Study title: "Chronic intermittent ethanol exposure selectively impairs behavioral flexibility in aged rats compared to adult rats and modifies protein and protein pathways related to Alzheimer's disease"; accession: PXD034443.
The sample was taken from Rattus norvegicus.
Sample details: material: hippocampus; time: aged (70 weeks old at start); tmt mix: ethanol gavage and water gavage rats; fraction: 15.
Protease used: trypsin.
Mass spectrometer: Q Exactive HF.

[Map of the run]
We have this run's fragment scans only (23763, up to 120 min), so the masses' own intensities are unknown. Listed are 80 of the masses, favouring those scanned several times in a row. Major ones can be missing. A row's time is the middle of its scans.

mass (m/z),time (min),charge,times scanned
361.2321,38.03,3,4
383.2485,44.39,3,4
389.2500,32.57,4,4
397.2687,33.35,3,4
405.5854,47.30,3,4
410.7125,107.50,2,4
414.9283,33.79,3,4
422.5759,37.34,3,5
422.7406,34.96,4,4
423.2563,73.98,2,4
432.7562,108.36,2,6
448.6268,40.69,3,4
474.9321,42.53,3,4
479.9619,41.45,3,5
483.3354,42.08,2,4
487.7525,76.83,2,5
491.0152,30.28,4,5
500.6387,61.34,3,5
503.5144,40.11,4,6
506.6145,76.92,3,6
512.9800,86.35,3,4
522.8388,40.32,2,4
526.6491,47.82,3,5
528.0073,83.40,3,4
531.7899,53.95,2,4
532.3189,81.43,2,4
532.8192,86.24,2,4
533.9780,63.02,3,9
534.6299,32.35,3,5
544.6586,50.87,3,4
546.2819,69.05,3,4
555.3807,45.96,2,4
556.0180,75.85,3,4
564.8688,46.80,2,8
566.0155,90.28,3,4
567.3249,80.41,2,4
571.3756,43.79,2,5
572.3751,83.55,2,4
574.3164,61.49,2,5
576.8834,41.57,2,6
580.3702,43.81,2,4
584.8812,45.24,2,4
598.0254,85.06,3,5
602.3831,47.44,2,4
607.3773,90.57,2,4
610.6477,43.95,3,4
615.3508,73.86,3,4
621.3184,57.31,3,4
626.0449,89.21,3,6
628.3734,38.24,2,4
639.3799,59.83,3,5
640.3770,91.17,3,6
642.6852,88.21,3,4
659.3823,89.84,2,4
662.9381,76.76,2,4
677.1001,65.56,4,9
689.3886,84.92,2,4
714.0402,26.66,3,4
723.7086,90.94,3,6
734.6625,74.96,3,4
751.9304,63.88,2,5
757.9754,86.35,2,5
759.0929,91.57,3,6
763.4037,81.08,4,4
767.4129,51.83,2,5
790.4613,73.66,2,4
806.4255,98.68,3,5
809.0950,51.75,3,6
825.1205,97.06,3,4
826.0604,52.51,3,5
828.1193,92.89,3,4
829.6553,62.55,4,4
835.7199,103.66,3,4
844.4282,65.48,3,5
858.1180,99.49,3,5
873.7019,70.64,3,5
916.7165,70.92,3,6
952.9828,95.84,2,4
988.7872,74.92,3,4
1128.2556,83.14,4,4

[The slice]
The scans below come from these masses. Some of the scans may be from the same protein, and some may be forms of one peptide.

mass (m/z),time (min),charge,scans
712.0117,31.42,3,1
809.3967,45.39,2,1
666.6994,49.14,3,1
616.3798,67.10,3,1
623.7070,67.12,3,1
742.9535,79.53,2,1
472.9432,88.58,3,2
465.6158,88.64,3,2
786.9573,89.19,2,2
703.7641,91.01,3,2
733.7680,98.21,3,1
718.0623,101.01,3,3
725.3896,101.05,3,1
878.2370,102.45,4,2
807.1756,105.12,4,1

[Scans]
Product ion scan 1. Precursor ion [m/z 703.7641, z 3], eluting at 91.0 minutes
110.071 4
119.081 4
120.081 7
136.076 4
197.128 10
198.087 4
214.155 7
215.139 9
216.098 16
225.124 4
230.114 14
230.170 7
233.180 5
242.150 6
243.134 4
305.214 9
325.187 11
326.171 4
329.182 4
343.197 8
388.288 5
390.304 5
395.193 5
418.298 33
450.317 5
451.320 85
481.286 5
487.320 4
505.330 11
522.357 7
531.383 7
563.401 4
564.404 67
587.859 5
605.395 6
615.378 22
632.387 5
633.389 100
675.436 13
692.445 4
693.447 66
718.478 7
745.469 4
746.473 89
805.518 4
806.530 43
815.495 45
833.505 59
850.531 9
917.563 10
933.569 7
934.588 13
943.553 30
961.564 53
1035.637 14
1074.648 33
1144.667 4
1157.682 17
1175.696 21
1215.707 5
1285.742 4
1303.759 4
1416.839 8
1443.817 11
Peak assignments:
* 451.320 = y1
* 564.404 = y2
* 693.447 = y3
* 806.530 = y4
* 934.588 = y5
* 1035.637 = y6
* 418.298 = b1
* 505.330 = b2
* 633.389 = b3
* 746.473 = b4
* 833.505 = b5
* 961.564 = b6
* 1074.648 = b7
* 1175.696 = b8
* 1303.759 = b9
* 1416.839 = b10
* 675.436 = y3-H2O
* 917.563 = y5-NH3
* 487.320 = b2-H2O
* 615.378 = b3-H2O
* 815.495 = b5-H2O
* 943.553 = b6-H2O
* 1157.682 = b8-H2O
* 1285.742 = b9-H2O
* 390.304 = a1
* 605.395 = a3
* 718.478 = a4
* 933.569 = a6
* 197.128 = int. LT-H2O
* 198.087 = int. SQ-H2O
* 214.155 = int. QL-CO
* 215.139 = int. LT
* 216.098 = int. SQ
* 225.124 = int. LE-H2O
* 230.114 = int. TQ
* 242.150 = int. QL
* 243.134 = int. LE
* 325.187 = int. QLT-H2O
* 329.182 = int. SQL
* 343.197 = int. QLT
* 305.214 = tag ion
Interpretation: [TMTpro]-ISQLSQLTQLELK[TMTpro] (secure, 99%)
Source protein: Volume-regulated anion channel subunit LRRC8D (Lrrc8d, Q5U308)

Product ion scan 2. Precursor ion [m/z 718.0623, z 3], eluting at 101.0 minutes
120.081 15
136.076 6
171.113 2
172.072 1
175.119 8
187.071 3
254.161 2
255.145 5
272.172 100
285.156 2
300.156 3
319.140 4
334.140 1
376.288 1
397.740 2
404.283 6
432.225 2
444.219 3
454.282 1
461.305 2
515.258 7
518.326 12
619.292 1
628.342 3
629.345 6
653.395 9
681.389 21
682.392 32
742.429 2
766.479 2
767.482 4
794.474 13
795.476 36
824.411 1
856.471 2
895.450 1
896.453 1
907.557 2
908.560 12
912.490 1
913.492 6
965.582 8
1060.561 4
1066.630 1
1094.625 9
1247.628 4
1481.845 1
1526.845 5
Peak assignments:
* 175.119 = y1
* 272.172 = y2
* 444.219 = y4
* 515.258 = y5
* 628.342 = y6
* 912.490 = y9
* 404.283 = b1
* 461.305 = b2
* 518.326 = b3
* 681.389 = b4
* 794.474 = b5
* 907.557 = b6
* 254.161 = y2-H2O
* 255.145 = y2-NH3
* 376.288 = a1
* 653.395 = a4
* 766.479 = a5
* 171.113 = int. LG
* 172.072 = int. GN
* 187.071 = int. GE
* 285.156 = int. GNL
* 300.156 = int. LGE
* 319.140 = int. FGN
* 334.140 = int. GEF
* 432.225 = int. FGNL
* 120.081 = imm F
* 136.076 = imm Y
Interpretation: [TMTpro]-VGGYILGEFGNLIAGDPR (secure, 99%)
Source protein: AP-2 complex subunit alpha-2 (Ap2a2, P18484)

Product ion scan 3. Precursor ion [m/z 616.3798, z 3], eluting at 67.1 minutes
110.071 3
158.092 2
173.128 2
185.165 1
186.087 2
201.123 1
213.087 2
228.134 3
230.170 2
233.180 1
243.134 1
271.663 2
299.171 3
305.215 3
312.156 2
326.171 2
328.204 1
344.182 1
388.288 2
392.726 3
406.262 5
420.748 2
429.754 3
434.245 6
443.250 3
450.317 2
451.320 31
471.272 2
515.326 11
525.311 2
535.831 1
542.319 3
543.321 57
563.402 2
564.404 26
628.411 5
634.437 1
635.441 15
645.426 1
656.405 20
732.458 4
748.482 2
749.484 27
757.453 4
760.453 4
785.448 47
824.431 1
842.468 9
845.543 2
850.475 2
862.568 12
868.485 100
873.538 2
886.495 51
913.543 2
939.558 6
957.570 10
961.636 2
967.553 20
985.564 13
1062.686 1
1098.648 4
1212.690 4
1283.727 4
Peak assignments:
* 451.320 = y1
* 564.404 = y2
* 635.441 = y3
* 749.484 = y4
* 862.568 = y5
* 961.636 = y6
* 1062.686 = y7
* 406.262 = b1
* 543.321 = b2
* 656.405 = b3
* 785.448 = b4
* 886.495 = b5
* 985.564 = b6
* 1098.648 = b7
* 1212.690 = b8
* 1283.727 = b9
* 732.458 = y4-NH3
* 845.543 = y5-NH3
* 525.311 = b2-H2O
* 868.485 = b5-H2O
* 967.553 = b6-H2O
* 515.326 = a2
* 628.411 = a3
* 757.453 = a4
* 957.570 = a6
* 158.092 = int. NA-CO
* 173.128 = int. TV-CO
* 186.087 = int. NA
* 201.123 = int. TV
* 228.134 = int. IN
* 243.134 = int. IE
* 299.171 = int. INA
* 326.171 = int. IET-H2O
* 344.182 = int. IET
* 443.250 = int. IETV
* 110.071 = imm H
* 305.215 = tag ion
Interpretation: [TMTpro]-THIETVINALK[TMTpro] (secure, 99%)
Source protein: AP-2 complex subunit alpha-2 (Ap2a2, P18484)

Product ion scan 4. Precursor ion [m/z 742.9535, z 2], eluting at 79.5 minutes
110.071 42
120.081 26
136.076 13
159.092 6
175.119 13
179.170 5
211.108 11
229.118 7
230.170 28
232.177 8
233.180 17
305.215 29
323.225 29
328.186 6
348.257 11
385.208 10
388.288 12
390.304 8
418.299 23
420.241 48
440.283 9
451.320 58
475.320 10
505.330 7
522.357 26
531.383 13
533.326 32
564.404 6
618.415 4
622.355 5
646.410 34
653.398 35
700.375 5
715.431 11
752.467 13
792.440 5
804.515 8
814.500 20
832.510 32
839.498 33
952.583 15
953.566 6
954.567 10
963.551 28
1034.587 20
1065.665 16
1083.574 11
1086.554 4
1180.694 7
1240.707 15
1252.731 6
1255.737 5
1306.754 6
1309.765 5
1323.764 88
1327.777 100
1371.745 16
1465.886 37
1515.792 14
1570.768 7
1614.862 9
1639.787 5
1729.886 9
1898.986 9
Peak assignments:
* 451.320 = y1
* 522.357 = y2
* 653.398 = y3
* 752.467 = y4
* 839.498 = y5
* 952.583 = y6
* 1065.665 = y7
* 420.241 = b1
* 533.326 = b2
* 646.410 = b3
* 832.510 = b5
* 963.551 = b6
* 1034.587 = b7
* 715.431 = b4-H2O
* 814.500 = b5-H2O
* 505.330 = a2
* 618.415 = a3
* 804.515 = a5
* 305.215 = tag ion
Interpretation: [TMTpro]-DILSVMAK[TMTpro] (secure, 99%)
Source protein: Phosphorylase b kinase regulatory subunit (Phka2, A0A8I6A710)

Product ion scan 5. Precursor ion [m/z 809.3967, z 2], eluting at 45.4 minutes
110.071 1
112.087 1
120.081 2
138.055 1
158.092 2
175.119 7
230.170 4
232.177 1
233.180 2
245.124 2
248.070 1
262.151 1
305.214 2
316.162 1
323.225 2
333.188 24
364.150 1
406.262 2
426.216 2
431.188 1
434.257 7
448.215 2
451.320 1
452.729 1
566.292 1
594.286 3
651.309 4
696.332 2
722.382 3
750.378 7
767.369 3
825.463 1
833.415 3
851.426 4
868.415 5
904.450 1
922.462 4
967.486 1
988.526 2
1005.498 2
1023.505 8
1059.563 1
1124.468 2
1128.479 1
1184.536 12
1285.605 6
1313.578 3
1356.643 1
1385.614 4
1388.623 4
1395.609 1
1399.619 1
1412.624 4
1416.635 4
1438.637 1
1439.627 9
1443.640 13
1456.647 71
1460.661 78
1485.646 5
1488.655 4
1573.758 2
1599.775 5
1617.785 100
Peak assignments:
* 175.119 = y1
* 262.151 = y2
* 333.188 = y3
* 448.215 = y4
* 696.332 = y6
* 767.369 = y7
* 868.415 = y8
* 967.486 = y9
* 1184.536 = y11
* 434.257 = b1
* 594.286 = b2
* 651.309 = b3
* 750.378 = b4
* 851.426 = b5
* 922.462 = b6
* 1023.505 = b7
* 1285.605 = b9
* 1356.643 = b10
* 158.092 = y1-NH3
* 245.124 = y2-NH3
* 316.162 = y3-NH3
* 431.188 = y4-NH3
* 833.415 = b5-H2O
* 904.450 = b6-H2O
* 1005.498 = b7-H2O
* 406.262 = a1
* 566.292 = a2
* 722.382 = a4
* 1617.785 = precursor
* 364.150 = int. TFD
* 112.087 = imm R-NH3
* 120.081 = imm F
* 305.214 = tag ion
Interpretation: [TMTpro]-EC[Carbamidomethyl]GVTATFDASR (secure, 99%)
Source protein: Protein numb homolog (Numb, Q2LC84)

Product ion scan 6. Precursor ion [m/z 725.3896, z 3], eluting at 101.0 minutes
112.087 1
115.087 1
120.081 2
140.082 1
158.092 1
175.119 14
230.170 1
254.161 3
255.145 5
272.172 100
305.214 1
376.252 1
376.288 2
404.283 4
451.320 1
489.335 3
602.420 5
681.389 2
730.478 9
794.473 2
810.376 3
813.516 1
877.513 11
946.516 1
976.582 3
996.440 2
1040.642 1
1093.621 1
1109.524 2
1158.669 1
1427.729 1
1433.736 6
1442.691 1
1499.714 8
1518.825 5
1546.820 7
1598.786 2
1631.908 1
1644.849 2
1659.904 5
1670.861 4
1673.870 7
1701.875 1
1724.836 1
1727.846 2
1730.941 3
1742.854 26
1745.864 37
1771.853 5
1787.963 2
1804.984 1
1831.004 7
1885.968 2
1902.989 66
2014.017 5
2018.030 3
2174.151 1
Compared with scan 2, this peptide measures about 21.98 Da heavier. Recurring here: that scan's b1, b4, b5, y1 and y2.
Peak assignments:
* 175.119 = y1
* 272.172 = y2
* 404.283 = b1
* 681.389 = b4
* 794.473 = b5
* 1433.736 = b11
* 1546.820 = b12
* 1659.904 = b13
* 1730.941 = b14
* 1787.963 = b15
* 1902.989 = b16
* 158.092 = y1-NH3
* 254.161 = y2-H2O
* 255.145 = y2-NH3
* 1885.968 = b16-NH3
* 376.288 = a1
* 1518.825 = a12
* 1631.908 = a13
* 2174.151 = precursor
* 112.087 = imm R-NH3
* 120.081 = imm F
* 305.214 = tag ion
Interpretation: [TMTpro]-VGGYILGEFGNLIAGDPR and a sodium ion in place of a proton (+21.982 Da), position not fixed by the fragments (probable, 90%)
Source protein: AP-2 complex subunit alpha-2 (Ap2a2, P18484)

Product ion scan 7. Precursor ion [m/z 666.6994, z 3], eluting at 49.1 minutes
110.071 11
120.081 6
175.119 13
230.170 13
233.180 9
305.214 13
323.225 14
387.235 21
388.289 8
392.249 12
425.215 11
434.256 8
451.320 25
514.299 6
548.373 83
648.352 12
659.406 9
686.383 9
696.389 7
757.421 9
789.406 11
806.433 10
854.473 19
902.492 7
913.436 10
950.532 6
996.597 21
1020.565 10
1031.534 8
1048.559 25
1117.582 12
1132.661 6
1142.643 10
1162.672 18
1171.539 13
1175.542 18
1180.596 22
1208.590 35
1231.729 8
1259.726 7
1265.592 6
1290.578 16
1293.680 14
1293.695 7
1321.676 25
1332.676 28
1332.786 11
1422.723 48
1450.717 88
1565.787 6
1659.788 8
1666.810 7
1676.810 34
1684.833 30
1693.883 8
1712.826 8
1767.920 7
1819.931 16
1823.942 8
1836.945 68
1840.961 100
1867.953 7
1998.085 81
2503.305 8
Peak assignments:
* 451.320 = y1
* 548.373 = y2
* 950.532 = y5
* 806.433 = b4
* 1048.559 = b6
* 1208.590 = b7
* 1321.676 = b8
* 1450.717 = b9
* 659.406 = y3-H2O
* 789.406 = b4-NH3
* 902.492 = b5-NH3
* 1031.534 = b6-NH3
* 1020.565 = a6
* 1180.596 = a7
* 1293.680 = a8
* 1422.723 = a9
* 1998.085 = precursor
* 305.214 = tag ion
Interpretation: [TMTpro]-TRDELEC[Carbamidomethyl]LEPK[TMTpro] (secure, 99%)
Source protein: Leucine zipper putative tumor suppressor 1 (Lzts1, Q8CFC9)

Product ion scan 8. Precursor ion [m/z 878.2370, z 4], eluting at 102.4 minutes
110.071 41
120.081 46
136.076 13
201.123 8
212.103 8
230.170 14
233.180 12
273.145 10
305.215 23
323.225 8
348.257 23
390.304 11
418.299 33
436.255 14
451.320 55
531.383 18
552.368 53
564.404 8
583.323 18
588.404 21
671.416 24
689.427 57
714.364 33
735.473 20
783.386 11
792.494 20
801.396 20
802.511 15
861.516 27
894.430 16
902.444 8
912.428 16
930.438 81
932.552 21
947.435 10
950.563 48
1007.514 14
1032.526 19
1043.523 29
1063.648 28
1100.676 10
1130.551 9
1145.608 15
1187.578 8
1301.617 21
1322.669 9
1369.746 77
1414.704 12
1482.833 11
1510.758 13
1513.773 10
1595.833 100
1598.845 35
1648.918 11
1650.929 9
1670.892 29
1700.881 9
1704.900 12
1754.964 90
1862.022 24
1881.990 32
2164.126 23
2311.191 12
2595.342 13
Peak assignments: no assignments
Interpretation: unidentified

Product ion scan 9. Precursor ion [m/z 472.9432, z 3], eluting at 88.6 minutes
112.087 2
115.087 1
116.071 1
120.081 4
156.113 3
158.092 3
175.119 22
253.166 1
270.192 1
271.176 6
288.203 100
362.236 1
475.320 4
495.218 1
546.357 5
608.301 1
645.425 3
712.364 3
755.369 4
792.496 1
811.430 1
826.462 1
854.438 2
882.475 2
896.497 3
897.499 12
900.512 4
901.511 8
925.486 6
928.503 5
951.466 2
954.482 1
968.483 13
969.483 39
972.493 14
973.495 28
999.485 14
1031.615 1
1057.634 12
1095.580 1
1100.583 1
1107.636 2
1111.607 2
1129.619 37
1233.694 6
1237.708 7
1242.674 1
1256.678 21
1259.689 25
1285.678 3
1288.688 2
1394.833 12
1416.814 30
Peak assignments:
* 175.119 = y1
* 288.203 = y2
* 362.236 = b1
* 475.320 = b2
* 546.357 = b3
* 645.425 = b4
* 792.496 = b5
* 1129.619 = b8
* 158.092 = y1-NH3
* 270.192 = y2-H2O
* 271.176 = y2-NH3
* 495.218 = y4-NH3
* 608.301 = y5-NH3
* 755.369 = y6-NH3
* 854.438 = y7-NH3
* 1111.607 = b8-H2O
* 1416.814 = precursor
* 112.087 = imm R-NH3
* 120.081 = imm F
Interpretation: [TMTpro]-GLAVFISDIR, carrying a sodium ion in place of a proton (+21.982 Da) at an undetermined site (probable, 90%)
Source protein: AP-2 complex subunit alpha-2 (Ap2a2, P18484)

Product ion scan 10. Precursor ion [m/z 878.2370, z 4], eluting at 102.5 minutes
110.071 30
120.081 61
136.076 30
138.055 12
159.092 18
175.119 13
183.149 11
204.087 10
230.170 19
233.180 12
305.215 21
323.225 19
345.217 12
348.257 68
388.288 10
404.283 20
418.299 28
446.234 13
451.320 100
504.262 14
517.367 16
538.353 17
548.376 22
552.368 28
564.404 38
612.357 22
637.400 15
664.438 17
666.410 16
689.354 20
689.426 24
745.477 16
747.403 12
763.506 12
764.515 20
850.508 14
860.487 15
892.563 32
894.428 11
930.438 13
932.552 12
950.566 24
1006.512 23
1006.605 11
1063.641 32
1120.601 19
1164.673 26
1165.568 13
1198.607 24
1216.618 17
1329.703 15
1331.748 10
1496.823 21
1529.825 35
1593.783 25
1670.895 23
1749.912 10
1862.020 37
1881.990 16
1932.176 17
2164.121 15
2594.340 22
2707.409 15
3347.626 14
Peak assignments:
* 451.320 = y1
* 552.368 = y2
* 689.426 = y3
* 345.217 = y3^2
* 418.299 = b1
* 950.566 = b7
* 1063.641 = b8
* 1670.895 = b13
* 1881.990 = b15
* 2164.121 = b18
* 932.552 = b7-H2O
* 110.071 = imm H
* 120.081 = imm F
* 305.215 = tag ion
Interpretation: [TMTpro]-IIGFGSALLEEVDPNPANFVGAGIIHTK[TMTpro], carrying a sodium ion in place of a proton (+21.982 Da) at an undetermined site (uncertain, 40%); anything else (uncertain, 60%)
Source protein: AP-2 complex subunit alpha-2 (Ap2a2, P18484), if the peptide is right

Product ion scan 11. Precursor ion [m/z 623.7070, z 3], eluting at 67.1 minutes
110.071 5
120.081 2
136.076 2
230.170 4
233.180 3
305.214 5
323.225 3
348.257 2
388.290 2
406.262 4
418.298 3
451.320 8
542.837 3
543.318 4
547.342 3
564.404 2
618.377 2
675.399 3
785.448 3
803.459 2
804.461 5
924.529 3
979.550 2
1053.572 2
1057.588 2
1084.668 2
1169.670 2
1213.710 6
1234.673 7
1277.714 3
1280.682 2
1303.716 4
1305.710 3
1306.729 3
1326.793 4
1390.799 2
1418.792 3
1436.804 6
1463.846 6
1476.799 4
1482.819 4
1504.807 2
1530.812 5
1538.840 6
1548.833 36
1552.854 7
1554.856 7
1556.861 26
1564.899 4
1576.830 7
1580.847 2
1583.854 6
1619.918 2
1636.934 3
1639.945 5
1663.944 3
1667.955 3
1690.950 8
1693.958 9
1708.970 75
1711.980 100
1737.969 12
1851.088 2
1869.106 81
Peak assignments: no assignments
Interpretation: no reliable match

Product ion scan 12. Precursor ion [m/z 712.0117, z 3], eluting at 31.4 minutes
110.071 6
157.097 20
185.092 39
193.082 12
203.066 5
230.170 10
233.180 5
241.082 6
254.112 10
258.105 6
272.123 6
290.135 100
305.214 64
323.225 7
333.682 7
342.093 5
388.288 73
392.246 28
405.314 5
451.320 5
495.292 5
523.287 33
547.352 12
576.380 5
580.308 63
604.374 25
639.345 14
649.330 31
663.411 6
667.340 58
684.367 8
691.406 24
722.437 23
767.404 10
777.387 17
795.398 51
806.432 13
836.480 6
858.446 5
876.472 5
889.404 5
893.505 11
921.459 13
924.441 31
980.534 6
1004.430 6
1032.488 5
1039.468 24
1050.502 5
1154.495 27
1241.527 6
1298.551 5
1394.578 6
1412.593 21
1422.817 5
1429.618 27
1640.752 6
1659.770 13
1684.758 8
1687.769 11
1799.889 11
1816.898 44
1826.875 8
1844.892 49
Peak assignments:
* 193.082 = y2
* 290.135 = y3
* 722.437 = y4
* 836.480 = y5
* 893.505 = y6
* 980.534 = y7
* 392.246 = b1
* 523.287 = b2
* 580.308 = b3
* 667.340 = b4
* 795.398 = b5
* 924.441 = b6
* 1039.468 = b7
* 1154.495 = b8
* 1241.527 = b9
* 1298.551 = b10
* 1412.593 = b11
* 1844.892 = b12
* 272.123 = y3-H2O
* 876.472 = y6-NH3
* 649.330 = b4-H2O
* 777.387 = b5-H2O
* 1394.578 = b11-H2O
* 1826.875 = b12-H2O
* 495.292 = a2
* 639.345 = a4
* 767.404 = a5
* 1816.898 = a12
* 157.097 = int. PS-CO
* 185.092 = int. PS
* 203.066 = int. DS
* 547.352 = int. NK[TMTpro]
* 604.374 = int. GNK[TMTpro]
* 691.406 = int. SGNK[TMTpro]
* 305.214 = tag ion
Interpretation: [TMTpro]-SMGSQEDDSGNK[TMTpro]PSS (secure, 99%)
Source protein: COP9 signalosome complex subunit 3 (Cops3, Q68FW9)

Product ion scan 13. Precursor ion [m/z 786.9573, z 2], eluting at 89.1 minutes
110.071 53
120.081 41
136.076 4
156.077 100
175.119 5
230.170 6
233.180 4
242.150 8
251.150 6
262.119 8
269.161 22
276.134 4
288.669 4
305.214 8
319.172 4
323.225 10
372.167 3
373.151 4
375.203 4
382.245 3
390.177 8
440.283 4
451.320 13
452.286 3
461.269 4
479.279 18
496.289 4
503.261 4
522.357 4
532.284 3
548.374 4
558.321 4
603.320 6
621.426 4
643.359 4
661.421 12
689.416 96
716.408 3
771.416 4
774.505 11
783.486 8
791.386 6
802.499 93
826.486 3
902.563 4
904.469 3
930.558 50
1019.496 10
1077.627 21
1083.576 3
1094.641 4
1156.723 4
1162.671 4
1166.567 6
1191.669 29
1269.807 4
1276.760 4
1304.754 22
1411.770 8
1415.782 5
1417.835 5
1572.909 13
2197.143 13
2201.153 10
Peak assignments:
* 156.077 = y1
* 269.161 = y2
* 382.245 = y3
* 496.289 = y4
* 643.359 = y5
* 771.416 = y6
* 1094.641 = y9
* 479.279 = b2
* 689.416 = b4
* 802.499 = b5
* 930.558 = b6
* 1077.627 = b7
* 1191.669 = b8
* 1304.754 = b9
* 1417.835 = b10
* 251.150 = y2-H2O
* 461.269 = b2-H2O
* 558.321 = b3-H2O
* 661.421 = a4
* 774.505 = a5
* 902.563 = a6
* 1276.760 = a9
* 1572.909 = precursor
* 242.150 = int. IQ
* 262.119 = int. FN
* 276.134 = int. QF
* 375.203 = int. FNL
* 390.177 = int. QFN
* 452.286 = int. PLIQ
* 503.261 = int. IQFN
* 110.071 = imm H
* 120.081 = imm F
* 305.214 = tag ion
Interpretation: [TMTpro]-SSPLIQFNLLH (secure, 99%)
Source protein: AP-2 complex subunit alpha-2 (Ap2a2, P18484)

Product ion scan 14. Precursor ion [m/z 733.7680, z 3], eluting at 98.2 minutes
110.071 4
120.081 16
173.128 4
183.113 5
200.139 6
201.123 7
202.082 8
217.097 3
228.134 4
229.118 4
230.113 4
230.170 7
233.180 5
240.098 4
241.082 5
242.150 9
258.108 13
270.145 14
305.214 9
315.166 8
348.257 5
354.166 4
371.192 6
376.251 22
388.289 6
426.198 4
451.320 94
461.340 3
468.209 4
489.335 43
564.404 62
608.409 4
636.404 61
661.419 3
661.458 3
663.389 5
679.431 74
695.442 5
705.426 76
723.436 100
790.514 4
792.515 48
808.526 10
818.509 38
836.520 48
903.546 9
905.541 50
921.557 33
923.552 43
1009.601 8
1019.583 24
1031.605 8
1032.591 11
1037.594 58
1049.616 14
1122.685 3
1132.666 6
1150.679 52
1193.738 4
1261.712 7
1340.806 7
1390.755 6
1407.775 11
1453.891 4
Peak assignments:
* 451.320 = y1
* 564.404 = y2
* 679.431 = y3
* 792.515 = y4
* 921.557 = y5
* 1049.616 = y6
* 376.251 = b1
* 489.335 = b2
* 636.404 = b3
* 723.436 = b4
* 836.520 = b5
* 923.552 = b6
* 1037.594 = b7
* 1150.679 = b8
* 1407.775 = b10
* 661.419 = y3-H2O
* 903.546 = y5-H2O
* 1031.605 = y6-H2O
* 1032.591 = y6-NH3
* 705.426 = b4-H2O
* 818.509 = b5-H2O
* 905.541 = b6-H2O
* 1019.583 = b7-H2O
* 1132.666 = b8-H2O
* 1261.712 = b9-NH3
* 1390.755 = b10-NH3
* 348.257 = a1
* 461.340 = a2
* 608.409 = a3
* 695.442 = a4
* 808.526 = a5
* 1009.601 = a7
* 1122.685 = a8
* 173.128 = int. SL-CO
* 183.113 = int. SL-H2O
* 200.139 = int. NL-CO
* 201.123 = int. SL
* 202.082 = int. SN
* 228.134 = int. NL
* 229.118 = int. LD
* 230.113 = int. QE-CO
* 240.098 = int. QE-H2O
* 242.150 = int. LQ
* 258.108 = int. QE
* 315.166 = int. LSN
* 371.192 = int. LQE
* 120.081 = imm F
* 305.214 = tag ion
Interpretation: [TMTpro]-AIFSLSNLQELDLK[TMTpro] (secure, 99%)
Source protein: Volume-regulated anion channel subunit LRRC8D (Lrrc8d, Q5U308)

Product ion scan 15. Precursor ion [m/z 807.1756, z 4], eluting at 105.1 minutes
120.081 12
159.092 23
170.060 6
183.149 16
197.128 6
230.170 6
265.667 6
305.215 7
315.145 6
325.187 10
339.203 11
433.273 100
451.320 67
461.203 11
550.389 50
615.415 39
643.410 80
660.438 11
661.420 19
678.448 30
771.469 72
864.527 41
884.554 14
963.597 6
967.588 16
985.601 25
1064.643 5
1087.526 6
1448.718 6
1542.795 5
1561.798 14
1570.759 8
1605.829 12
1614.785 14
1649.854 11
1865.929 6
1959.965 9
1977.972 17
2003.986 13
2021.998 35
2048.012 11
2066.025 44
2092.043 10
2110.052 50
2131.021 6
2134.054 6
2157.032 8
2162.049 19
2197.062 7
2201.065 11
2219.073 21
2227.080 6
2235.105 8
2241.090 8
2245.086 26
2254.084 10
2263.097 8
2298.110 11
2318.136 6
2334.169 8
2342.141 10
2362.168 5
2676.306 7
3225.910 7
Peak assignments:
* 451.320 = y1
* 550.389 = y2
* 678.448 = y3
* 864.527 = y4
* 963.597 = y5
* 1064.643 = y6
* 1865.929 = y13
* 2110.052 = y15
* 2241.090 = y16
* 2342.141 = y17
* 433.273 = b1
* 643.410 = b3
* 771.469 = b4
* 884.554 = b5
* 985.601 = b6
* 1614.785 = b11
* 2162.049 = b16
* 2263.097 = b17
* 2362.168 = b18
* 2676.306 = b20
* 660.438 = y3-H2O
* 661.420 = y3-NH3
* 2092.043 = y15-H2O
* 967.588 = b6-H2O
* 2245.086 = b17-H2O
* 615.415 = a3
* 2134.054 = a16
* 2235.105 = a17
* 2334.169 = a18
* 315.145 = int. WQ
* 339.203 = int. PIQ
* 120.081 = imm F
* 159.092 = imm W
* 305.215 = tag ion
Interpretation: [TMTpro]-QPIQITMPFTDIGTFETVWQVK[TMTpro], carrying a calcium ion in place of two protons (+37.947 Da) at an undetermined site (probable, 90%)
Source protein: CB1 cannabinoid receptor-interacting protein 1 (Cnrip1, Q5M7A7)

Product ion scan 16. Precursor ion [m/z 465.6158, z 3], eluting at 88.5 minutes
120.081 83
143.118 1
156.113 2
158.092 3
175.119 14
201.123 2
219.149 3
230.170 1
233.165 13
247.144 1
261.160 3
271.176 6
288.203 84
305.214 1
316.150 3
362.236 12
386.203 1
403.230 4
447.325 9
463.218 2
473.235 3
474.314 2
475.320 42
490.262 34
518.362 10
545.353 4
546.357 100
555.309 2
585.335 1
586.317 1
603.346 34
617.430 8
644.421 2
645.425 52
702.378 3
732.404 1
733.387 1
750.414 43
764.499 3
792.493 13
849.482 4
Relative to scan 9, this peptide measures about 21.98 Da lighter. Recurring here: that scan's b1, b2, b3, b4, b5, y1 and y2.
Peak assignments:
* 175.119 = y1
* 288.203 = y2
* 403.230 = y3
* 490.262 = y4
* 603.346 = y5
* 750.414 = y6
* 849.482 = y7
* 362.236 = b1
* 475.320 = b2
* 546.357 = b3
* 645.425 = b4
* 792.493 = b5
* 158.092 = y1-NH3
* 271.176 = y2-NH3
* 386.203 = y3-NH3
* 473.235 = y4-NH3
* 585.335 = y5-H2O
* 586.317 = y5-NH3
* 732.404 = y6-H2O
* 733.387 = y6-NH3
* 447.325 = a2
* 518.362 = a3
* 617.430 = a4
* 764.499 = a5
* 201.123 = int. IS
* 219.149 = int. VF-CO
* 233.165 = int. FI-CO
* 247.144 = int. VF
* 261.160 = int. FI
* 316.150 = int. ISD
* 463.218 = int. FISD
* 120.081 = imm F
* 305.214 = tag ion
Interpretation: [TMTpro]-GLAVFISDIR (secure, 99%)
Source protein: AP-2 complex subunit alpha-2 (Ap2a2, P18484)

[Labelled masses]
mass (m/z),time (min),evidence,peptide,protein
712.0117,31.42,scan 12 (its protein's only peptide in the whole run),[TMTpro]-SMGSQEDDSGNK[TMTpro]PSS,Cops3 (rests on one peptide)
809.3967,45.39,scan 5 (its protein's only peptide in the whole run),[TMTpro]-EC[Carbamidomethyl]GVTATFDASR,Numb (rests on one peptide)
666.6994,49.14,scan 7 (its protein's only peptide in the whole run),[TMTpro]-TRDELEC[Carbamidomethyl]LEPK[TMTpro],Lzts1 (rests on one peptide)
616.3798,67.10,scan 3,[TMTpro]-THIETVINALK[TMTpro],Ap2a2
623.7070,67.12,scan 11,unassigned,-
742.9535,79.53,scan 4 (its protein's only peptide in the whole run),[TMTpro]-DILSVMAK[TMTpro],Phka2 (rests on one peptide)
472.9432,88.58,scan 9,"[TMTpro]-GLAVFISDIR and a sodium ion in place of a proton (+21.982 Da), position not fixed by the fragments",Ap2a2
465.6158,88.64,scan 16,[TMTpro]-GLAVFISDIR,Ap2a2
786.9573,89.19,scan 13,[TMTpro]-SSPLIQFNLLH,Ap2a2
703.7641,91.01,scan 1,[TMTpro]-ISQLSQLTQLELK[TMTpro],Lrrc8d
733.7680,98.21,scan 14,[TMTpro]-AIFSLSNLQELDLK[TMTpro],Lrrc8d
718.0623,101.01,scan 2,[TMTpro]-VGGYILGEFGNLIAGDPR,Ap2a2
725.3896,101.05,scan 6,"[TMTpro]-VGGYILGEFGNLIAGDPR, carrying a sodium ion in place of a proton (+21.982 Da) at an undetermined site",Ap2a2
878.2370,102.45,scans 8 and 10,"[TMTpro]-IIGFGSALLEEVDPNPANFVGAGIIHTK[TMTpro], carrying a sodium ion in place of a proton (+21.982 Da) at an undetermined site (only a guess)","Ap2a2, if the peptide is right"
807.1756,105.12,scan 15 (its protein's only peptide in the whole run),[TMTpro]-QPIQITMPFTDIGTFETVWQVK[TMTpro] + a calcium ion in place of two protons (+37.947 Da) (site open),Cnrip1 (rests on one peptide)

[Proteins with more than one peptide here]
- Scans 1 and 14: 2 peptides of Volume-regulated anion channel subunit LRRC8D (Lrrc8d, Q5U308). These scans cover residues 653-666 and 794-806 of its 858 residues.
- Scans 2, 3, 6, 9, 13 and 16: 4 peptides of AP-2 complex subunit alpha-2 (Ap2a2, P18484). These scans cover residues 12-21, 367-377 and 498-526 of its 938 residues. Scan 10 may belong here too.